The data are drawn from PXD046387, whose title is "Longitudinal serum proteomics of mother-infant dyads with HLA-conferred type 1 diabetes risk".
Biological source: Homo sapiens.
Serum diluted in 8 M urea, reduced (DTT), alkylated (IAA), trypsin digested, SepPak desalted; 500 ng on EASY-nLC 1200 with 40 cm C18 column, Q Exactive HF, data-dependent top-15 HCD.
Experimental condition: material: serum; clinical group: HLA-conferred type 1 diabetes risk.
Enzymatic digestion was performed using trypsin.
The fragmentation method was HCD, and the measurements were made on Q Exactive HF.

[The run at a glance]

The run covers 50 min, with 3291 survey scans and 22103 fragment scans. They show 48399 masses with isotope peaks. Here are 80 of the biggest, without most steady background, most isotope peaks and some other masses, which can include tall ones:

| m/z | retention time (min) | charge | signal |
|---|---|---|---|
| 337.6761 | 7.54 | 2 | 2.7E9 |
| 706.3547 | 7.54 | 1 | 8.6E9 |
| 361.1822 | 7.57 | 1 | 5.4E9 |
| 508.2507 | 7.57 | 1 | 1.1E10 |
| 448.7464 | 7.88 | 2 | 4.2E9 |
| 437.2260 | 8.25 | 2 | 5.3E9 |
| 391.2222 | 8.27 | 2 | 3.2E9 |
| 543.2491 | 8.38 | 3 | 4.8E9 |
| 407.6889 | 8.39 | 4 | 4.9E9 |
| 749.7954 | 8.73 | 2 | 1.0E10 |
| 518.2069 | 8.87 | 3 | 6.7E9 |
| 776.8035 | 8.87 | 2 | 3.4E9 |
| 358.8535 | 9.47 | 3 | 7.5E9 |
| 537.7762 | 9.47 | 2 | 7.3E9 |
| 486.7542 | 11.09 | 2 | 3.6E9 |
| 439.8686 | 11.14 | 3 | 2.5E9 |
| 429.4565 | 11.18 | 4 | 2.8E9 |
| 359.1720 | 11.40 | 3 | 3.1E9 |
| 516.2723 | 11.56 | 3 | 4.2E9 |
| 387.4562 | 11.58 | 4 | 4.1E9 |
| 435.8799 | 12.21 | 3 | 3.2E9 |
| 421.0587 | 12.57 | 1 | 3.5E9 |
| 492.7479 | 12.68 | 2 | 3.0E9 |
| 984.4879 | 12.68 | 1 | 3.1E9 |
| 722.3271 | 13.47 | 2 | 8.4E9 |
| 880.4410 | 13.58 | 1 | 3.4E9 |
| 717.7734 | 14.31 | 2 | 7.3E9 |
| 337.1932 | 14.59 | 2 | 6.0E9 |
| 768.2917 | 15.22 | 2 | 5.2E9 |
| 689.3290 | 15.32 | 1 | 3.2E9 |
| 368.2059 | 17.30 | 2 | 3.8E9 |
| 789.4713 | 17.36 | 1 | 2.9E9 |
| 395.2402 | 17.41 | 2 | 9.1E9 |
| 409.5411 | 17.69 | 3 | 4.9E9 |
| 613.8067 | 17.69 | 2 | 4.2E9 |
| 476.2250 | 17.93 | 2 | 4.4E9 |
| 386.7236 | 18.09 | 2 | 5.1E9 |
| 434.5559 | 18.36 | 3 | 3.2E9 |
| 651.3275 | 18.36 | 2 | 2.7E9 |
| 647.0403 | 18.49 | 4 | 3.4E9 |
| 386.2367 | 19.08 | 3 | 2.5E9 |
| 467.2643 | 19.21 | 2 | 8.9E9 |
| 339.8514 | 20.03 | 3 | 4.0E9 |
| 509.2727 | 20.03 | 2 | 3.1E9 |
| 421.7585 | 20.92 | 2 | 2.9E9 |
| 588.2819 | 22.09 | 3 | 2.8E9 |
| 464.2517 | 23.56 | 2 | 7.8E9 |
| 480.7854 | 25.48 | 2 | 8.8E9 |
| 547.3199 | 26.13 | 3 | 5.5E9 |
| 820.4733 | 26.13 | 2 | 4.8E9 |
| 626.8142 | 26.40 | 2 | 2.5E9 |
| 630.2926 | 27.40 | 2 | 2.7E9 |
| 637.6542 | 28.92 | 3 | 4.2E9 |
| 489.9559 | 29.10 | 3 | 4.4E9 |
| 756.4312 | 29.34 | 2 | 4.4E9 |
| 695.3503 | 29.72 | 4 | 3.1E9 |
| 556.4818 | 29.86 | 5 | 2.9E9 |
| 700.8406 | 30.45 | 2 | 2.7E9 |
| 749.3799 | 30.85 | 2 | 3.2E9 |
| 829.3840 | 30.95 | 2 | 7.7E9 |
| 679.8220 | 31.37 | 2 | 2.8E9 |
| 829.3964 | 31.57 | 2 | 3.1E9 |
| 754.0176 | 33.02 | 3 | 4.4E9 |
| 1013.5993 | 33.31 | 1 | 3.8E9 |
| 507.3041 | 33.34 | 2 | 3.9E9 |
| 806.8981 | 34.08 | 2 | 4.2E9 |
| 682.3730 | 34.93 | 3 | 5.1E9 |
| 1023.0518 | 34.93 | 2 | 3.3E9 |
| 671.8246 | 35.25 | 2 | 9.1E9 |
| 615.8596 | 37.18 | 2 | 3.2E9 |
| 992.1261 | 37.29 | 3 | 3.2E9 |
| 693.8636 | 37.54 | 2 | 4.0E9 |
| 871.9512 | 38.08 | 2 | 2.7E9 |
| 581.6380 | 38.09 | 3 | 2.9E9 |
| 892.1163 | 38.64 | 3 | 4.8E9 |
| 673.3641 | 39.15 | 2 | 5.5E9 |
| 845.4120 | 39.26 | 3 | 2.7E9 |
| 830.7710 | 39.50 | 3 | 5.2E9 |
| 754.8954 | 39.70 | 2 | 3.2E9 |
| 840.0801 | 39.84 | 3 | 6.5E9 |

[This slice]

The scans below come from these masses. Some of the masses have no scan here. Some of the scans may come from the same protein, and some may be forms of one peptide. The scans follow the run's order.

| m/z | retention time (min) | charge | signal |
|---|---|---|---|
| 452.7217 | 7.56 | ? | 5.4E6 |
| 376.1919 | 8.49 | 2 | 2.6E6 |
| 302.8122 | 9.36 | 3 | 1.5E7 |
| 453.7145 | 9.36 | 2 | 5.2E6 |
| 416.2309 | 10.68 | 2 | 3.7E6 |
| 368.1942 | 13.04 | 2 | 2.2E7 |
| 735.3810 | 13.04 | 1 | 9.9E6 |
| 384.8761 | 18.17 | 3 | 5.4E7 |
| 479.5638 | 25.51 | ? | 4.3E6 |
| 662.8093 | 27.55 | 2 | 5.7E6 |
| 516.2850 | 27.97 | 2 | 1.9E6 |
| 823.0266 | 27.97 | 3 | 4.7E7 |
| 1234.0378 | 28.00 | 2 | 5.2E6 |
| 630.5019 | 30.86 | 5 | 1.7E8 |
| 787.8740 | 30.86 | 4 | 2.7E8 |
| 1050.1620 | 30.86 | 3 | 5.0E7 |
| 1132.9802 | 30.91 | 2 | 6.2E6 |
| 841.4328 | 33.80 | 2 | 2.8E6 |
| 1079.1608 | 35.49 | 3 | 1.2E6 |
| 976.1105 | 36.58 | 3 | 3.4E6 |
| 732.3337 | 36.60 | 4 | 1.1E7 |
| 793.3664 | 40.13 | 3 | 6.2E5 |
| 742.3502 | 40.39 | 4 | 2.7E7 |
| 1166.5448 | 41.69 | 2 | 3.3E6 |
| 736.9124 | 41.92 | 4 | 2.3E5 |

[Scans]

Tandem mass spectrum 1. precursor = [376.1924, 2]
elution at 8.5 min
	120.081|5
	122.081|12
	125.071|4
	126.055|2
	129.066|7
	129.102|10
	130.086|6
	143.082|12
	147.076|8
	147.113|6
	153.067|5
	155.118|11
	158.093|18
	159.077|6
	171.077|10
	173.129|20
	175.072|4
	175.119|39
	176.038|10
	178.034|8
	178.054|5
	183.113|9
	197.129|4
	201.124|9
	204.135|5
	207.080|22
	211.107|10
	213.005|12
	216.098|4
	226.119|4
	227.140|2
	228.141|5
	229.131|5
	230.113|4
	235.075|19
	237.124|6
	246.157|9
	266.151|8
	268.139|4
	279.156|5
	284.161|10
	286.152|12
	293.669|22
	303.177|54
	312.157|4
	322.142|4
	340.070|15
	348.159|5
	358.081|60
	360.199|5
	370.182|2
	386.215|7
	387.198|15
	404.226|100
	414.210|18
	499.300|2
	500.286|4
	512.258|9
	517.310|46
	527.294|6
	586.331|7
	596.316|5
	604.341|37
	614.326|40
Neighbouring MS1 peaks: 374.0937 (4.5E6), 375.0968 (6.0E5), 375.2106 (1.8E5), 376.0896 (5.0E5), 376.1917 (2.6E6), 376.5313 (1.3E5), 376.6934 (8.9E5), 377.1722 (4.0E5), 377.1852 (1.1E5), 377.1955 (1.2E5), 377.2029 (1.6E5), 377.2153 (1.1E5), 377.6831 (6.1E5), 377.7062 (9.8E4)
Candidate: M[+15.9949]SLTGAR 99%
Protein: Peptidase inhibitor 16 (PI16, Q6UXB8)
Fragment assignments:
129.066  int. GA
158.093  y1-NH3
159.077  int. TG
171.077  b2-CH4SO
173.129  int. SL-CO
175.119  y1
183.113  int. SL-H2O
201.124  int. SL
207.080  a2
229.131  y2-NH3
230.113  int. TGA
235.075  b2
246.157  y2
284.161  b3-CH4SO
286.152  y3-NH3
293.669  y6-H2O²⁺
303.177  y3
348.159  b3
386.215  y4-H2O
387.198  y4-NH3
404.226  y4
499.300  y5-H2O
500.286  y5-NH3
517.310  y5
586.331  y6-H2O
604.341  y6

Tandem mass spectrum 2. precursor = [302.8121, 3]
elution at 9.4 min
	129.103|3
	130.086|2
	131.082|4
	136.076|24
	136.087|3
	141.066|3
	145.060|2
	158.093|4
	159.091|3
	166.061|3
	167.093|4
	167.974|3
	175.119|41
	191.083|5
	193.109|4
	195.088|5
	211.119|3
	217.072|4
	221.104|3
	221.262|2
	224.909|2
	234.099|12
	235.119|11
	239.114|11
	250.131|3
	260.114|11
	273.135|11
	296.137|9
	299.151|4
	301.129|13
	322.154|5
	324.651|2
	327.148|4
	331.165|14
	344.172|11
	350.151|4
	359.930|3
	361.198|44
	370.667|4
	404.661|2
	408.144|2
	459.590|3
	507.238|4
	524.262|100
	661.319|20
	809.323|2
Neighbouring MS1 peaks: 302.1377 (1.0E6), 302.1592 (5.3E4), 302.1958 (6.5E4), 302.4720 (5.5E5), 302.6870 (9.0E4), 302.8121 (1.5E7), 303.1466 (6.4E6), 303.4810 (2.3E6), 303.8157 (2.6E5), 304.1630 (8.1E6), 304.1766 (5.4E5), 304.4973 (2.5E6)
Candidate: SGTHYWR 99%
Protein: Hemopexin (HPX, P02790)
Fragment assignments:
136.076  imm(Y)
145.060  b2
158.093  y1-NH3
159.091  imm(W)
175.119  y1
211.119  int. TH-CO
221.104  int. TH-H2O
239.114  int. TH
273.135  int. HY-CO
296.137  int. GTH
301.129  int. HY
322.154  int. YW-CO
331.165  y4²⁺
344.172  y2-NH3
350.151  int. YW
361.198  y2
507.238  y3-NH3
524.262  y3
661.319  y4

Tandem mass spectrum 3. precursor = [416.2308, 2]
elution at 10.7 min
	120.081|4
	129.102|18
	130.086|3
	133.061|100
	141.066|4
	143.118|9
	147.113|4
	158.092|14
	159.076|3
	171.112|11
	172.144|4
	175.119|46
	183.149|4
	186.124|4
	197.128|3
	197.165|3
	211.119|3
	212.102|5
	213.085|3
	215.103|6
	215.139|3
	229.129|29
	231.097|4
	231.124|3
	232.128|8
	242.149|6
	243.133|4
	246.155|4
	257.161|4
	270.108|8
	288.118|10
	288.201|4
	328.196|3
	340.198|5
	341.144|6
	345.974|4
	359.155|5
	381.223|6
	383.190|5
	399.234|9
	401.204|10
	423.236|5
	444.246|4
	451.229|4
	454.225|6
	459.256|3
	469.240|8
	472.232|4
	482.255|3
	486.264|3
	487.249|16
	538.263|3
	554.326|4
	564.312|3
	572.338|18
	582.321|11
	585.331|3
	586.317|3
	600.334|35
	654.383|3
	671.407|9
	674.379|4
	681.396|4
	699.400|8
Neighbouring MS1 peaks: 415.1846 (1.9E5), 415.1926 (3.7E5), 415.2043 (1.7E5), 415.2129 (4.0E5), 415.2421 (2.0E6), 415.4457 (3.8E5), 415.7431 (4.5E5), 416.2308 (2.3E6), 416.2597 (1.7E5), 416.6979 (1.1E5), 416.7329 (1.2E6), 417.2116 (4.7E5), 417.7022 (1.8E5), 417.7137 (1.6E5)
Candidate: KAGTELVN 95%
Protein: Apolipoprotein A-II (APOA2, P02652)
Fragment assignments:
133.061  y1
172.144  a2
215.103  y2-NH3
232.128  y2
257.161  b3
270.108  int. GTE-H2O
288.118  int. GTE
340.198  b4-H2O
359.155  int. AGTE
401.204  int. GTEL
459.256  a5
469.240  b5-H2O
487.249  b5
572.338  a6
582.321  b6-H2O
600.334  b6
671.407  a7
681.396  b7-H2O
699.400  b7

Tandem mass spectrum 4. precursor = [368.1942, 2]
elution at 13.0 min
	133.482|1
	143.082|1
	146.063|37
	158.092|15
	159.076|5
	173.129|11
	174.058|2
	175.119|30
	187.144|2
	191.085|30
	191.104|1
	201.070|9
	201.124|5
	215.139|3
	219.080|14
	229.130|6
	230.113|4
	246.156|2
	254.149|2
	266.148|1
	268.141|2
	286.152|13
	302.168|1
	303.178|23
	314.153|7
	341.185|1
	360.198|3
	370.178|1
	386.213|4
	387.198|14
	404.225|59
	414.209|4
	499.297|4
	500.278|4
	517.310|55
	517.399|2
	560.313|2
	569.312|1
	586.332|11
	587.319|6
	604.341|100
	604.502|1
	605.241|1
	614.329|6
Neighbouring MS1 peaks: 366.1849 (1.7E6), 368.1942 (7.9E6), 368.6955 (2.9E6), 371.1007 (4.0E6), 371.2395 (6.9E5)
Relative to scan 1, the neutral mass is about 16.00 Da lighter. Shared peaks include that scan's y1, y2, y3, y4, y5 and y6. Moved by the same mass: scan 1's b2 to 219.080.
Candidate: MSLTGAR 99%
Protein: Peptidase inhibitor 16 (PI16, Q6UXB8)
Fragment assignments:
158.092  y1-NH3
159.076  int. TG
173.129  int. SL-CO
175.119  y1
187.144  int. LT-CO
191.085  a2
201.070  b2-H2O
201.124  int. SL
215.139  int. LT
219.080  b2
229.130  y2-NH3
230.113  int. TGA
246.156  y2
286.152  y3-NH3
302.168  int. SLT
303.178  y3
314.153  b3-H2O
386.213  y4-H2O
387.198  y4-NH3
404.225  y4
499.297  y5-H2O
500.278  y5-NH3
517.310  y5
586.332  y6-H2O
587.319  y6-NH3
604.341  y6

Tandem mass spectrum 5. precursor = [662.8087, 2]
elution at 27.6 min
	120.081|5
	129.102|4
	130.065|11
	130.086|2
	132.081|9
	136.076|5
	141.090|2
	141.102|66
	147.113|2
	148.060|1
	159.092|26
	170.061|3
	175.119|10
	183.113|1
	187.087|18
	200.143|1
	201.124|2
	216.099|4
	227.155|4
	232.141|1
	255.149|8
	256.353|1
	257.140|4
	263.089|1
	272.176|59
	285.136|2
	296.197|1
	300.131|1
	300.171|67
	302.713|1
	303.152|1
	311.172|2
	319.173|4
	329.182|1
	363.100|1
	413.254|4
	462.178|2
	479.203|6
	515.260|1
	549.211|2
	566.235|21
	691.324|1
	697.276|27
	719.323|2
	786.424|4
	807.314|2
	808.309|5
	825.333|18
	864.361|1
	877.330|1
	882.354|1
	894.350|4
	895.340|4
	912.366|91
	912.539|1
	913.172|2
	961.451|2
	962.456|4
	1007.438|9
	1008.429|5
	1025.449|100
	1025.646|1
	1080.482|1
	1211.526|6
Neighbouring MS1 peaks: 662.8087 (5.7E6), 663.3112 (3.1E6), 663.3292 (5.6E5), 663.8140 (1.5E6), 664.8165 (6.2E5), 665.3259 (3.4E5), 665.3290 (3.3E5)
Candidate: IWLSQMSC[+57.0215]SGR 99%
Protein: CD5 antigen-like (CD5L, O43866)
Fragment assignments:
159.092  imm(W)
175.119  y1
183.113  int. LS-H2O
201.124  int. LS
216.099  int. SQ
232.141  y2
272.176  a2
300.171  b2
311.172  int. LSQ-H2O
319.173  y3
329.182  int. LSQ
413.254  b3
462.178  y4-NH3
479.203  y4
515.260  int. WLSQ
549.211  y5-NH3
566.235  y5
697.276  y6
808.309  y7-NH3
825.333  y7
894.350  y8-H2O
895.340  y8-NH3
912.366  y8
1007.438  y9-H2O
1008.429  y9-NH3
1025.449  y9
1211.526  y10

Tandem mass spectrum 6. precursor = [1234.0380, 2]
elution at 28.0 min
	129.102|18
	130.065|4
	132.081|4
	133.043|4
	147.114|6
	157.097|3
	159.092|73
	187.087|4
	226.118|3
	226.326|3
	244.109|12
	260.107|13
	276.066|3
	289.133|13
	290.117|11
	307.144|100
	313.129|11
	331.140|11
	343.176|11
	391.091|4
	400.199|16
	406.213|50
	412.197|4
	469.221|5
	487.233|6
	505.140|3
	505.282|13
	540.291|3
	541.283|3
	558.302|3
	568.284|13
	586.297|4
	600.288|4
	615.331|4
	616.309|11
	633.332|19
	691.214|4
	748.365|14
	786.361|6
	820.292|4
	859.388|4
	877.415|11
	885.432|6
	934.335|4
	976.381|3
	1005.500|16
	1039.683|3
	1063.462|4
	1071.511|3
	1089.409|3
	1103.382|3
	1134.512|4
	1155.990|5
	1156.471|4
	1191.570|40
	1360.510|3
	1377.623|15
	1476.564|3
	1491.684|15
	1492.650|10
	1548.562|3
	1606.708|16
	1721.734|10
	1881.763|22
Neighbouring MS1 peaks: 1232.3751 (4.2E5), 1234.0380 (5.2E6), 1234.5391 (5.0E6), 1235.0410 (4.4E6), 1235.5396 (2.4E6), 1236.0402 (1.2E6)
Candidate: GVWGSVC[+57.0215]DDNWGEKEDQVVC[+57.0215]K 99%
Protein: CD5 antigen-like (CD5L, O43866)
Fragment assignments:
129.102  a2
133.043  imm(C(cam))
147.114  y1
157.097  b2
159.092  imm(W)
244.109  int. WG
260.107  int. VC[+57.0215]
276.066  int. C[+57.0215]D
289.133  y2-H2O
290.117  y2-NH3
307.144  y2
313.129  int. WGS-H2O
331.140  int. WGS
343.176  b3
391.091  int. C[+57.0215]DD
400.199  b4
406.213  y3
469.221  b5-H2O
487.233  b5
505.282  y4
558.302  a6
568.284  b6-H2O
586.297  b6
616.309  y5-NH3
633.332  y5
748.365  y6
859.388  y7-H2O
877.415  y7
976.381  b9
1005.500  y8
1155.990  y19²⁺
1191.570  y10
1377.623  y11
1491.684  y12
1606.708  y13
1721.734  y14
1881.763  y15

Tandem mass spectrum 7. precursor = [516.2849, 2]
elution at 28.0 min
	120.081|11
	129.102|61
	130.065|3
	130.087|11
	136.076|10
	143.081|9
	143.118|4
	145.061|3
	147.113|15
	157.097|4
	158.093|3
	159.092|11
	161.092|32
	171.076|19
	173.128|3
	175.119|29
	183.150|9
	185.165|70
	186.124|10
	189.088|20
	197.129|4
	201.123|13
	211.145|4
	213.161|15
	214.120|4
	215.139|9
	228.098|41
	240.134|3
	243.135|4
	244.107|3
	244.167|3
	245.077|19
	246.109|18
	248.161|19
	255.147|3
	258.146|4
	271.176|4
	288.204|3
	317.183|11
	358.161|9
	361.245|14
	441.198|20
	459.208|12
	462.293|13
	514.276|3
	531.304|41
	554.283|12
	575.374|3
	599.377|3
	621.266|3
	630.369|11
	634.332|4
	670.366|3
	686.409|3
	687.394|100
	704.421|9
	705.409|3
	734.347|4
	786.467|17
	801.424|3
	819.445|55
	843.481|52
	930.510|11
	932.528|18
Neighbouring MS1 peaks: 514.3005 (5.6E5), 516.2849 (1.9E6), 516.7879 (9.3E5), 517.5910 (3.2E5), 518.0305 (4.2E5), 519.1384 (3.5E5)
Candidate: TSGVGVGWIR 99%
Protein: Immunoglobulin heavy variable 2-5 (IGHV2-5, P01817)
Fragment assignments:
129.102  int. GV-CO
145.061  int. SG
157.097  int. GV
158.093  y1-NH3
159.092  imm(W)
161.092  a2
171.076  b2-H2O
175.119  y1
189.088  b2
214.120  int. GVG
228.098  b3-H2O
244.107  int. GW
246.109  b3
271.176  y2-NH3
288.204  y2
514.276  y4-NH3
531.304  y4
630.369  y5
670.366  y6-NH3
687.394  y6
786.467  y7
843.481  y8
930.510  y9

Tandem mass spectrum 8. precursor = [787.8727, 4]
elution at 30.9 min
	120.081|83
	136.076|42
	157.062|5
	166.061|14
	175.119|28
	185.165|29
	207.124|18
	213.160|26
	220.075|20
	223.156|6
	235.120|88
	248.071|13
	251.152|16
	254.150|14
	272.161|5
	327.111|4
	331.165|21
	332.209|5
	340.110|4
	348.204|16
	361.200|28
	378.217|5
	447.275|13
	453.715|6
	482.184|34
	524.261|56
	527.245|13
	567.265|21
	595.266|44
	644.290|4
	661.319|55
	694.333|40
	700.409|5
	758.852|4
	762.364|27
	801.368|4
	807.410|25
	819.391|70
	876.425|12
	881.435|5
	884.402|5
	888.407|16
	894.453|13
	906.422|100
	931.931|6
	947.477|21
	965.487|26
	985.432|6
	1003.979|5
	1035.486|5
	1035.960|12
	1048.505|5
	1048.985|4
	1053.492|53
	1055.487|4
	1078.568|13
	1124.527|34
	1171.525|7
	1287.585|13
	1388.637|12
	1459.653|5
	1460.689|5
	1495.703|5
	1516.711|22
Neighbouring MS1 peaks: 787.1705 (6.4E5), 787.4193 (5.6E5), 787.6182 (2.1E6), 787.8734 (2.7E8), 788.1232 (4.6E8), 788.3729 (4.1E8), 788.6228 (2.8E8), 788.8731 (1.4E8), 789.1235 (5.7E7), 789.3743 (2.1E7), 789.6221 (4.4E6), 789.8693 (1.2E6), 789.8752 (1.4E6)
Against scan 2, the neutral mass is about 2242.05 Da heavier. The peaks in common include that scan's y1, y2, y3, y4 and y4²⁺.
Candidate: C[+57.0215]SPHLVLSALTSDNHGATYAFSGTHYWR 99%
Protein: Hemopexin (HPX, P02790)
Fragment assignments:
120.081  imm(F)
136.076  imm(Y)
175.119  y1
185.165  int. LV-CO
207.124  int. PH-CO
213.160  int. LV
220.075  a2
223.156  int. HL-CO
235.120  int. PH
248.071  b2
251.152  int. HL
254.150  int. LSA-H2O
272.161  int. LSA
327.111  b3-H2O
331.165  y4²⁺
348.204  int. PHL
361.200  y2
447.275  int. PHLV
453.715  y7²⁺
482.184  b4
524.261  y3
527.245  y8²⁺
595.266  b5
644.290  y10²⁺
661.319  y4
694.333  b6
758.852  y13²⁺
762.364  y5
801.368  y6-H2O
807.410  b7
819.391  y6
876.425  b8-H2O
884.402  y15²⁺
888.407  y7-H2O
894.453  b8
906.422  y7
947.477  b9-H2O
965.487  b9
985.432  y17²⁺
1003.979  b19-H2O²⁺
1035.486  y8-H2O
1035.960  y18²⁺
1048.505  b20²⁺
1053.492  y8
1078.568  b10
1124.527  y9
1171.525  y21²⁺
1287.585  y10
1388.637  y11
1459.653  y12
1495.703  b14
1516.711  y13

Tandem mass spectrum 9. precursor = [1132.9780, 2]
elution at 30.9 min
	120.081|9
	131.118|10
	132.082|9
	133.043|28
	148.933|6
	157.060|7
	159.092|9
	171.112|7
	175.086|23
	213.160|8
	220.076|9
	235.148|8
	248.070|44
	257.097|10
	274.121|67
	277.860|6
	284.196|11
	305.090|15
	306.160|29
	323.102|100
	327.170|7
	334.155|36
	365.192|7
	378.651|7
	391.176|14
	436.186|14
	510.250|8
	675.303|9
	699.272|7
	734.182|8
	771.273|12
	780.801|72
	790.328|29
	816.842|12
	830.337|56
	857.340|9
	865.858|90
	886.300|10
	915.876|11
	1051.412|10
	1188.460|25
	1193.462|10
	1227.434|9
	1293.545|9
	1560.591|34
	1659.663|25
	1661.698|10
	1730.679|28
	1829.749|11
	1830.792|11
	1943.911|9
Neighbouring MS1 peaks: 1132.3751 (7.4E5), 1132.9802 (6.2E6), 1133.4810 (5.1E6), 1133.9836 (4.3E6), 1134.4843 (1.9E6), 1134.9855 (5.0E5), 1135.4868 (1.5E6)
Candidate: FWGFHDC[+57.0215]THQEDVAVIC[+57.0215]SG 99%
Protein: CD5 antigen-like (CD5L, O43866)
Fragment assignments:
120.081  imm(F)
133.043  imm(C(cam))
159.092  imm(W)
171.112  int. VA
213.160  int. VI
220.076  int. C[+57.0215]S-CO
248.070  int. C[+57.0215]S
274.121  int. IC[+57.0215]
284.196  int. AVI
305.090  y3-H2O
306.160  a2
323.102  y3
334.155  b2
391.176  b3
436.186  y4
675.303  b5
780.801  b12²⁺
790.328  b6
830.337  b13²⁺
857.340  b14-NH3²⁺
865.858  b14²⁺
1051.412  b8
1188.460  b9
1560.591  b12
1659.663  b13
1730.679  b14
1829.749  b15

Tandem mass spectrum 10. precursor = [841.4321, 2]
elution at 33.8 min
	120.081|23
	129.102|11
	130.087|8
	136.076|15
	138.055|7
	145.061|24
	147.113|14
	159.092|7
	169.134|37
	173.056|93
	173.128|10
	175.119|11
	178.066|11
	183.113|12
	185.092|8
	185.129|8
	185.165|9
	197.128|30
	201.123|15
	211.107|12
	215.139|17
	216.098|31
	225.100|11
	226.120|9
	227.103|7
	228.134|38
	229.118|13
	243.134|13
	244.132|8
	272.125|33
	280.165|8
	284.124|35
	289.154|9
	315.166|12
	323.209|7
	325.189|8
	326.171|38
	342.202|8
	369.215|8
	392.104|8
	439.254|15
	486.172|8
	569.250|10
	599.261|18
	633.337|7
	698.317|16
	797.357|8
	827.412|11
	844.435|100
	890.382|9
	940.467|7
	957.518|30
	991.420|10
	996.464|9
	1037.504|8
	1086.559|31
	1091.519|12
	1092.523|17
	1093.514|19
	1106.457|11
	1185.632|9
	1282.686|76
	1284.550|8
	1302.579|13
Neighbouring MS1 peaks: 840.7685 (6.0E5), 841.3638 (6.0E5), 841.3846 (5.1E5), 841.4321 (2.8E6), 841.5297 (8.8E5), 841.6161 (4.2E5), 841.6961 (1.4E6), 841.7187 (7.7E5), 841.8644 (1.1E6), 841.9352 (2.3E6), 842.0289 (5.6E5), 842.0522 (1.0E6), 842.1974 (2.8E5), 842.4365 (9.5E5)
Candidate: [+43.0058]-EVQPVELPNC[+57.0215]NLVK 90%
Protein: Serum paraoxonase/arylesterase 1 (PON1, P27169)
Fragment assignments:
129.102  y1-H2O
130.087  y1-NH3
145.061  a1
147.113  y1
173.056  b1
244.132  a2
272.125  b2
325.189  int. VQP
326.171  int. PVE
342.202  int. VEL
439.254  int. PVEL
599.261  int. PNC[+57.0215]NL
633.337  y5
827.412  y7-NH3
844.435  y7
957.518  y8
1086.559  y9
1185.632  y10
1282.686  y11

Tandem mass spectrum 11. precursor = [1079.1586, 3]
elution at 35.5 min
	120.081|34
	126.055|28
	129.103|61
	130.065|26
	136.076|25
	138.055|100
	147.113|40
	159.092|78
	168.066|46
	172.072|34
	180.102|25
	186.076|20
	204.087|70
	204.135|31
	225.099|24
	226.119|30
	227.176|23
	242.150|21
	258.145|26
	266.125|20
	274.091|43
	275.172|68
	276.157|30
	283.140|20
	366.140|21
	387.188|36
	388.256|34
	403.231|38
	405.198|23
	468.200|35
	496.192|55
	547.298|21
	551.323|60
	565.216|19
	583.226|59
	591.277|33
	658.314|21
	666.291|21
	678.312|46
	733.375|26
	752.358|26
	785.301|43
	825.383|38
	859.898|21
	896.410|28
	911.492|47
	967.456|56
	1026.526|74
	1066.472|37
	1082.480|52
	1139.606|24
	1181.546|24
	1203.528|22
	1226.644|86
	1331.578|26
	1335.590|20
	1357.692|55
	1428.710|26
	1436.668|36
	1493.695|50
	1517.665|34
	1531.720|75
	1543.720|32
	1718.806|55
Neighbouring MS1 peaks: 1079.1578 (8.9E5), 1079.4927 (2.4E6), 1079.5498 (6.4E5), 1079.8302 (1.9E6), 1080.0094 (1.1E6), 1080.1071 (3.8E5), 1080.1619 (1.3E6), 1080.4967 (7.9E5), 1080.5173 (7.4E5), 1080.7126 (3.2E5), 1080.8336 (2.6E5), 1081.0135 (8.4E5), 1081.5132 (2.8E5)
Candidate: DGWHSW[+15.9949]PIAHQWPQGPSAVDAAFSWEEK 75%; or none of these 25%
Protein: Hemopexin (HPX, P02790), if the peptide is right
Fragment assignments:
120.081  imm(F)
129.103  y1-H2O
147.113  y1
159.092  imm(W)
225.099  int. HS
226.119  int. PQ
258.145  y2-H2O
266.125  int. HQ
276.157  y2
283.140  int. PQG
387.188  y3-H2O
405.198  y3
468.200  a4
496.192  b4
547.298  int. PIAHQ
565.216  b5-H2O
583.226  b5
591.277  y4
666.291  b11²⁺
678.312  y5
733.375  int. PIAHQW
785.301  b6
825.383  y6
859.898  y16²⁺
896.410  y7
967.456  y8
1066.472  b9
1082.480  y9
1181.546  y10
1203.528  b10
1331.578  b11
1436.668  y13
1493.695  y14
1517.665  b12
1718.806  y16

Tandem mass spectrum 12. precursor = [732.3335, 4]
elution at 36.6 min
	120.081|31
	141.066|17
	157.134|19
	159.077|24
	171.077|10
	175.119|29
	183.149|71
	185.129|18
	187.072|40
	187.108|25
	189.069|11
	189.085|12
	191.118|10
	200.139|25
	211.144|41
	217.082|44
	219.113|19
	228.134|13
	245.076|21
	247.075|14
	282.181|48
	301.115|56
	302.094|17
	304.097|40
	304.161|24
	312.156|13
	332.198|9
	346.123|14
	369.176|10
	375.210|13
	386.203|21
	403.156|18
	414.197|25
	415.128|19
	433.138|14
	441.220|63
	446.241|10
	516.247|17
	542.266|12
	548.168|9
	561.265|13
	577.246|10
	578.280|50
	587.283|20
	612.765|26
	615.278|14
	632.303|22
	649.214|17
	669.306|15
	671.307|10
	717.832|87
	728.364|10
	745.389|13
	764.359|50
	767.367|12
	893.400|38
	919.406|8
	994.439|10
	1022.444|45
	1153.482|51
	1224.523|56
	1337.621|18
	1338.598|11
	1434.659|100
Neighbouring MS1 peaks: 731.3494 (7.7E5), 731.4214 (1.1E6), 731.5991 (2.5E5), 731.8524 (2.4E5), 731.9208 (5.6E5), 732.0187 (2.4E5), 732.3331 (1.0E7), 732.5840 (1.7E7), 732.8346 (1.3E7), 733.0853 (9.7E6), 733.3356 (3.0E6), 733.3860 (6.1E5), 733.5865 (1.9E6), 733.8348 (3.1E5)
Candidate: GENLFAITDEGMDVPLAMEEWHHER 99%
Protein: Peptidase inhibitor 16 (PI16, Q6UXB8)
Fragment assignments:
120.081  imm(F)
157.134  int. AI-CO
159.077  a2
175.119  y1
183.149  int. PL-CO
185.129  int. AI
187.072  b2
189.069  int. GM
189.085  int. TD-CO
191.118  int. FA-CO
200.139  int. NL-CO
211.144  int. PL
217.082  int. TD
219.113  int. FA
228.134  int. NL
245.076  int. DE
247.075  int. MD
282.181  int. PLA
301.115  b3
304.097  int. GMD
304.161  y2
312.156  int. DVP
332.198  int. LFA
346.123  int. TDE
386.203  a4
414.197  b4
433.138  int. DEGM
441.220  y3
446.241  int. NLFA
542.266  int. PLAME
561.265  b5
577.246  y8²⁺
578.280  y4
612.765  y9²⁺
615.278  b6-NH3
632.303  b6
669.306  y10²⁺
671.307  int. PLAMEE
717.832  y11²⁺
728.364  b7-NH3
745.389  b7
764.359  y5
767.367  y12²⁺
893.400  y6
1022.444  y7
1153.482  y8
1224.523  y9
1434.659  y11

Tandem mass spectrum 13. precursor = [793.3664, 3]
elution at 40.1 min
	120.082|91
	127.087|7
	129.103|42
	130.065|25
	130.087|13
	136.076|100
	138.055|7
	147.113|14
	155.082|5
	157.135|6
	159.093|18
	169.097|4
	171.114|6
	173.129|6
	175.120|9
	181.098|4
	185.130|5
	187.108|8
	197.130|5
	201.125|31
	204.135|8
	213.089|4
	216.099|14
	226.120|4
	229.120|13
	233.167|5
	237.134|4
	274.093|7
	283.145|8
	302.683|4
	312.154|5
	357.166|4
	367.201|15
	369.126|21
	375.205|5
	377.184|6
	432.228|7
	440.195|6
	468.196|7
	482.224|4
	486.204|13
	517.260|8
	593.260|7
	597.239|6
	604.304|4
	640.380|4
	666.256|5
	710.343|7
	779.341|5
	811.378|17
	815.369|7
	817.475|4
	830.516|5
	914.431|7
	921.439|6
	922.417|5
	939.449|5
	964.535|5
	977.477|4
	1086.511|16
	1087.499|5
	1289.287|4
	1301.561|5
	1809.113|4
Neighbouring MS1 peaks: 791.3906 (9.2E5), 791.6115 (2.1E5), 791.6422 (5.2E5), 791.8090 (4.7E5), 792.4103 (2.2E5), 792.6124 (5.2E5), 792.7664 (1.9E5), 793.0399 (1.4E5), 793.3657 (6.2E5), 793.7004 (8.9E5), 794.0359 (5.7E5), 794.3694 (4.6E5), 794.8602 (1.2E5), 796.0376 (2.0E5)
Candidate: EPC[+57.0215]VESLVSQYFQTVT[+27.9949]DYGK 90%
Protein: Apolipoprotein A-II (APOA2, P02652)
Fragment assignments:
120.082  imm(F)
129.103  y1-H2O
130.087  y1-NH3
136.076  imm(Y)
147.113  y1
173.129  int. SL-CO
187.108  y2-NH3
201.125  int. SL
204.135  y2
216.099  int. SQ
229.120  int. VE
367.201  y3
369.126  b3-H2O
377.184  int. FQT
468.196  b4-H2O
482.224  y4
486.204  b4
593.260  y5-H2O
597.239  b5-H2O
710.343  y6
811.378  y7
815.369  b7
914.431  b8
921.439  y8-H2O
922.417  y8-NH3
939.449  y8
1086.511  y9

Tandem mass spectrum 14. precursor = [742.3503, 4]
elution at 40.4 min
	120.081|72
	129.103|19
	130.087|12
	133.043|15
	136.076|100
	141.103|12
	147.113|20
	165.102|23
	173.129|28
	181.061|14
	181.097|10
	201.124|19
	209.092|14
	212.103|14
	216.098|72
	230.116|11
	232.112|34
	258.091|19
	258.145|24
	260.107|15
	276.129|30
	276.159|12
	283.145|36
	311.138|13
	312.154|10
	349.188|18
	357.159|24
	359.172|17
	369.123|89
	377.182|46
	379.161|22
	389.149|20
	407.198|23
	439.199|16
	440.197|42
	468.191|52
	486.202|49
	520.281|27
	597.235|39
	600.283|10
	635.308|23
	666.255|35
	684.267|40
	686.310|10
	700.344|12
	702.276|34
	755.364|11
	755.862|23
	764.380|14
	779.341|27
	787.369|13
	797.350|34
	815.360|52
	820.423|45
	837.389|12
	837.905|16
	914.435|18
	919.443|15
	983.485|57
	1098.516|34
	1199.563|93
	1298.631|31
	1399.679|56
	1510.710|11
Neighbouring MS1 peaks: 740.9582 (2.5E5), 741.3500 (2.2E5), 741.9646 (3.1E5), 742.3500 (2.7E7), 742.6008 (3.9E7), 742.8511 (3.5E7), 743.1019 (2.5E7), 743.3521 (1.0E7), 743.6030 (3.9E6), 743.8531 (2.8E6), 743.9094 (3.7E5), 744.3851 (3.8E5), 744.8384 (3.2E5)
Against scan 13, this peptide measures about 588.29 Da heavier. Recurring here: that scan's b4, b7, b8 and y1. Shifted by that mass: scan 13's y6 to 1298.631 (y11 here), y7 to 1399.679 (y12 here).
Candidate: EPC[+57.0215]VESLVSQYFQTVTDYGKDLMEK 99%
Protein: Apolipoprotein A-II (APOA2, P02652)
Fragment assignments:
120.081  imm(F)
129.103  y1-H2O
130.087  y1-NH3
133.043  imm(C(cam))
136.076  imm(Y)
147.113  y1
173.129  int. SL-CO
201.124  int. SL
209.092  b2-H2O
212.103  int. QT-H2O
216.098  int. SQ
230.116  int. QT
232.112  int. C[+57.0215]V-CO
258.091  int. PC[+57.0215]
258.145  y2-H2O
260.107  int. C[+57.0215]V
276.159  y2
283.145  int. YF-CO
311.138  int. YF
349.188  int. YGK
357.159  int. PC[+57.0215]V
359.172  int. FQT-H2O
369.123  b3-H2O
377.182  int. FQT
379.161  int. SQY
389.149  int. C[+57.0215]VE
407.198  y3
439.199  int. QYF
468.191  b4-H2O
486.202  b4
520.281  y4
597.235  b5-H2O
600.283  y10²⁺
635.308  y5
684.267  b6-H2O
700.344  y12²⁺
702.276  b6
755.364  y13-H2O²⁺
755.862  y13-NH3²⁺
764.380  y13²⁺
787.369  a7
797.350  b7-H2O
815.360  b7
820.423  y7
837.905  y14²⁺
914.435  b8
919.443  y15²⁺
983.485  y8
1098.516  y9
1199.563  y10
1298.631  y11
1399.679  y12
1510.710  y13-NH3

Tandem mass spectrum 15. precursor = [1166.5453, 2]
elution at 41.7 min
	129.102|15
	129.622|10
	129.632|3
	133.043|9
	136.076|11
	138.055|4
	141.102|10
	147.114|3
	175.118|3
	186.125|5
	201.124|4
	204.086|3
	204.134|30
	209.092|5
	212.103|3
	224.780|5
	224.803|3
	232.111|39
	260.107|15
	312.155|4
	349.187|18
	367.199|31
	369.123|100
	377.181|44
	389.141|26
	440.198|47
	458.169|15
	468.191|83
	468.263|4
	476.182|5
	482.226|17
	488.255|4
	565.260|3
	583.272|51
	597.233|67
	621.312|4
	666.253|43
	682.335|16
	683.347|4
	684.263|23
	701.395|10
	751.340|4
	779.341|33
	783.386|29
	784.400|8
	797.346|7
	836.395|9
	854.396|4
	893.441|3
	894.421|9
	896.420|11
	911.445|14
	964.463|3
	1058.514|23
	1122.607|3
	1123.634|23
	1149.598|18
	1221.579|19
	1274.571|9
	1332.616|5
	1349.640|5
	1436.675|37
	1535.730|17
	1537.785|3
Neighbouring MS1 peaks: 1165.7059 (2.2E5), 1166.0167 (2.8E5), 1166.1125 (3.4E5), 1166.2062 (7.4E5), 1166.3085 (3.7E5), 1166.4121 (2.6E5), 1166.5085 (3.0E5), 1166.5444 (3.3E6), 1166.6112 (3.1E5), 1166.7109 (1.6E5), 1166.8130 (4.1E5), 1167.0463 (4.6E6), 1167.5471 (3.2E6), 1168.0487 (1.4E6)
Compared with scan 13, this peptide measures about 46.00 Da lighter. The peaks in common include scan 13's y1, y2, y3 and y4.
Candidate: [-18.0106]-EPC[+57.0215]VESLVSQYFQTVTDYGK 75%; or none of these 25%
Protein: Apolipoprotein A-II (APOA2, P02652), if the peptide is right
Fragment assignments:
129.102  y1-H2O
133.043  imm(C(cam))
136.076  imm(Y)
147.114  y1
186.125  y2-H2O
201.124  int. SL
204.134  y2
209.092  b2
232.111  int. C[+57.0215]V-CO
260.107  int. C[+57.0215]V
349.187  y3-H2O
367.199  y3
369.123  b3
377.181  int. FQT
440.198  a4
468.191  b4
476.182  int. C[+57.0215]VES
482.226  y4
565.260  y5-H2O
583.272  y5
597.233  b5
666.253  b6-H2O
682.335  y6
684.263  b6
779.341  b7-H2O
783.386  y7
797.346  b7
893.441  y8-H2O
894.421  y8-NH3
896.420  b8
911.445  y8
1058.514  y9
1221.579  y10
1274.571  b11
1332.616  y11-NH3
1349.640  y11
1436.675  y12
1535.730  y13

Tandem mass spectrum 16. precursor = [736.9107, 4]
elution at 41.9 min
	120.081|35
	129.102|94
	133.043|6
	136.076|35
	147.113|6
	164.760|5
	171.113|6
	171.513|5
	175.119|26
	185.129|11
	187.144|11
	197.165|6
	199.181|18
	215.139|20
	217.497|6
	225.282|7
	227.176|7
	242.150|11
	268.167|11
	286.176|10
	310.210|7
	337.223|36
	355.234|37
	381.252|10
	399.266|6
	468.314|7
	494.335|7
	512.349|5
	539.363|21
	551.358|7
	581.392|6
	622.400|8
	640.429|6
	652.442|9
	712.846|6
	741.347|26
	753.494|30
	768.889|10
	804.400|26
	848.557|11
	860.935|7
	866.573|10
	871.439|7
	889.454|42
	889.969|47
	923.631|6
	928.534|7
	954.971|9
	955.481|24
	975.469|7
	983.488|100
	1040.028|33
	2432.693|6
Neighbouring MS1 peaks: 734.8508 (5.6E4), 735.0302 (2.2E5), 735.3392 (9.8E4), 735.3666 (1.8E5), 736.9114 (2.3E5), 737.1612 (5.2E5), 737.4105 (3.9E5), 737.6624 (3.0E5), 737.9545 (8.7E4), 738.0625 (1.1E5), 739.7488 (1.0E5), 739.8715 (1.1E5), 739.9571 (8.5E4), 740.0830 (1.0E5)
Candidate: [+42.0106]-AKLIALTLLGMGLALFRNHQSSYQTR 98%
Protein: Serum paraoxonase/arylesterase 1 (PON1, P27169)
Fragment assignments:
120.081  imm(F)
136.076  imm(Y)
171.113  int. LG
175.119  y1
185.129  int. IA
187.144  int. LT-CO
199.181  int. LI-CO
215.139  int. LT
227.176  int. LI
242.150  b2
268.167  int. ALT-H2O
286.176  int. ALT
337.223  b3-H2O
355.234  b3
468.314  b4
539.363  b5
652.442  b6
741.347  y6
753.494  b7
768.889  y12²⁺
804.400  y13²⁺
848.557  b8-H2O
860.935  y14²⁺
866.573  b8
889.454  y15²⁺
954.971  y16²⁺
983.488  y17²⁺
1040.028  y18²⁺

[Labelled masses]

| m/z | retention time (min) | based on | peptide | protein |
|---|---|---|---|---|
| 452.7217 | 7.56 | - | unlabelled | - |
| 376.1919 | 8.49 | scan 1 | M[+15.9949]SLTGAR | PI16 |
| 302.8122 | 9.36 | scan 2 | SGTHYWR | HPX |
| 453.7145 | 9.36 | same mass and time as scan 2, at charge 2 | SGTHYWR | HPX |
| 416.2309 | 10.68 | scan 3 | KAGTELVN | APOA2 |
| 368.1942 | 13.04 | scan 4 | MSLTGAR | PI16 |
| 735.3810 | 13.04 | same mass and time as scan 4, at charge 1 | MSLTGAR | PI16 |
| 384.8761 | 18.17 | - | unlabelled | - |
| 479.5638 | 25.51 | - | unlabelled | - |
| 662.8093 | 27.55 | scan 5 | IWLSQMSC[+57.0215]SGR | CD5L |
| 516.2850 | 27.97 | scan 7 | TSGVGVGWIR | IGHV2-5 |
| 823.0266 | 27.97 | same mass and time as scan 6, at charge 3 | GVWGSVC[+57.0215]DDNWGEKEDQVVC[+57.0215]K | CD5L |
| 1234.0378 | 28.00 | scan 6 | GVWGSVC[+57.0215]DDNWGEKEDQVVC[+57.0215]K | CD5L |
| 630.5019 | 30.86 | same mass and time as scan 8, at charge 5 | C[+57.0215]SPHLVLSALTSDNHGATYAFSGTHYWR | HPX |
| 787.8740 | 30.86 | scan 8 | C[+57.0215]SPHLVLSALTSDNHGATYAFSGTHYWR | HPX |
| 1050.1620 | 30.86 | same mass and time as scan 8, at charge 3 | C[+57.0215]SPHLVLSALTSDNHGATYAFSGTHYWR | HPX |
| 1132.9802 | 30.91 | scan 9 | FWGFHDC[+57.0215]THQEDVAVIC[+57.0215]SG | CD5L |
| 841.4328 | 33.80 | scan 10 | [+43.0058]-EVQPVELPNC[+57.0215]NLVK | PON1 |
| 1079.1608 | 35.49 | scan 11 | DGWHSW[+15.9949]PIAHQWPQGPSAVDAAFSWEEK (uncertain) | HPX, if the peptide is right |
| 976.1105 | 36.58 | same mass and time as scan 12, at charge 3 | GENLFAITDEGMDVPLAMEEWHHER | PI16 |
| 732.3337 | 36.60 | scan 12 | GENLFAITDEGMDVPLAMEEWHHER | PI16 |
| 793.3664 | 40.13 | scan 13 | EPC[+57.0215]VESLVSQYFQTVT[+27.9949]DYGK | APOA2 |
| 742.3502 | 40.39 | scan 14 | EPC[+57.0215]VESLVSQYFQTVTDYGKDLMEK | APOA2 |
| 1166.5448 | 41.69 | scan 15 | [-18.0106]-EPC[+57.0215]VESLVSQYFQTVTDYGK (uncertain) | APOA2, if the peptide is right |
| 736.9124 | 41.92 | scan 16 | [+42.0106]-AKLIALTLLGMGLALFRNHQSSYQTR | PON1 |

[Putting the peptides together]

- Scans 1, 4 and 12: 2 peptides of Peptidase inhibitor 16 (PI16, Q6UXB8). These scans cover residues 86-110 and 341-347 of its 463 residues.
- Scans 2 and 8: 2 peptides of Hemopexin (HPX, P02790). These scans cover residues 257-284 of its 462 residues. Scan 11 may belong here too.
- Scans 3, 13 and 14: 3 peptides of Apolipoprotein A-II (APOA2, P02652). These scans cover residues 27-51 and 78-85 of its 100 residues. Scan 15 may belong here too.
- Scans 5, 6 and 9: 3 peptides of CD5 antigen-like (CD5L, O43866). These scans cover residues 201-211, 263-283 and 329-347 of its 347 residues.
- Scans 10 and 16: 2 peptides of Serum paraoxonase/arylesterase 1 (PON1, P27169). These scans cover residues 2-27 and 33-46 of its 355 residues.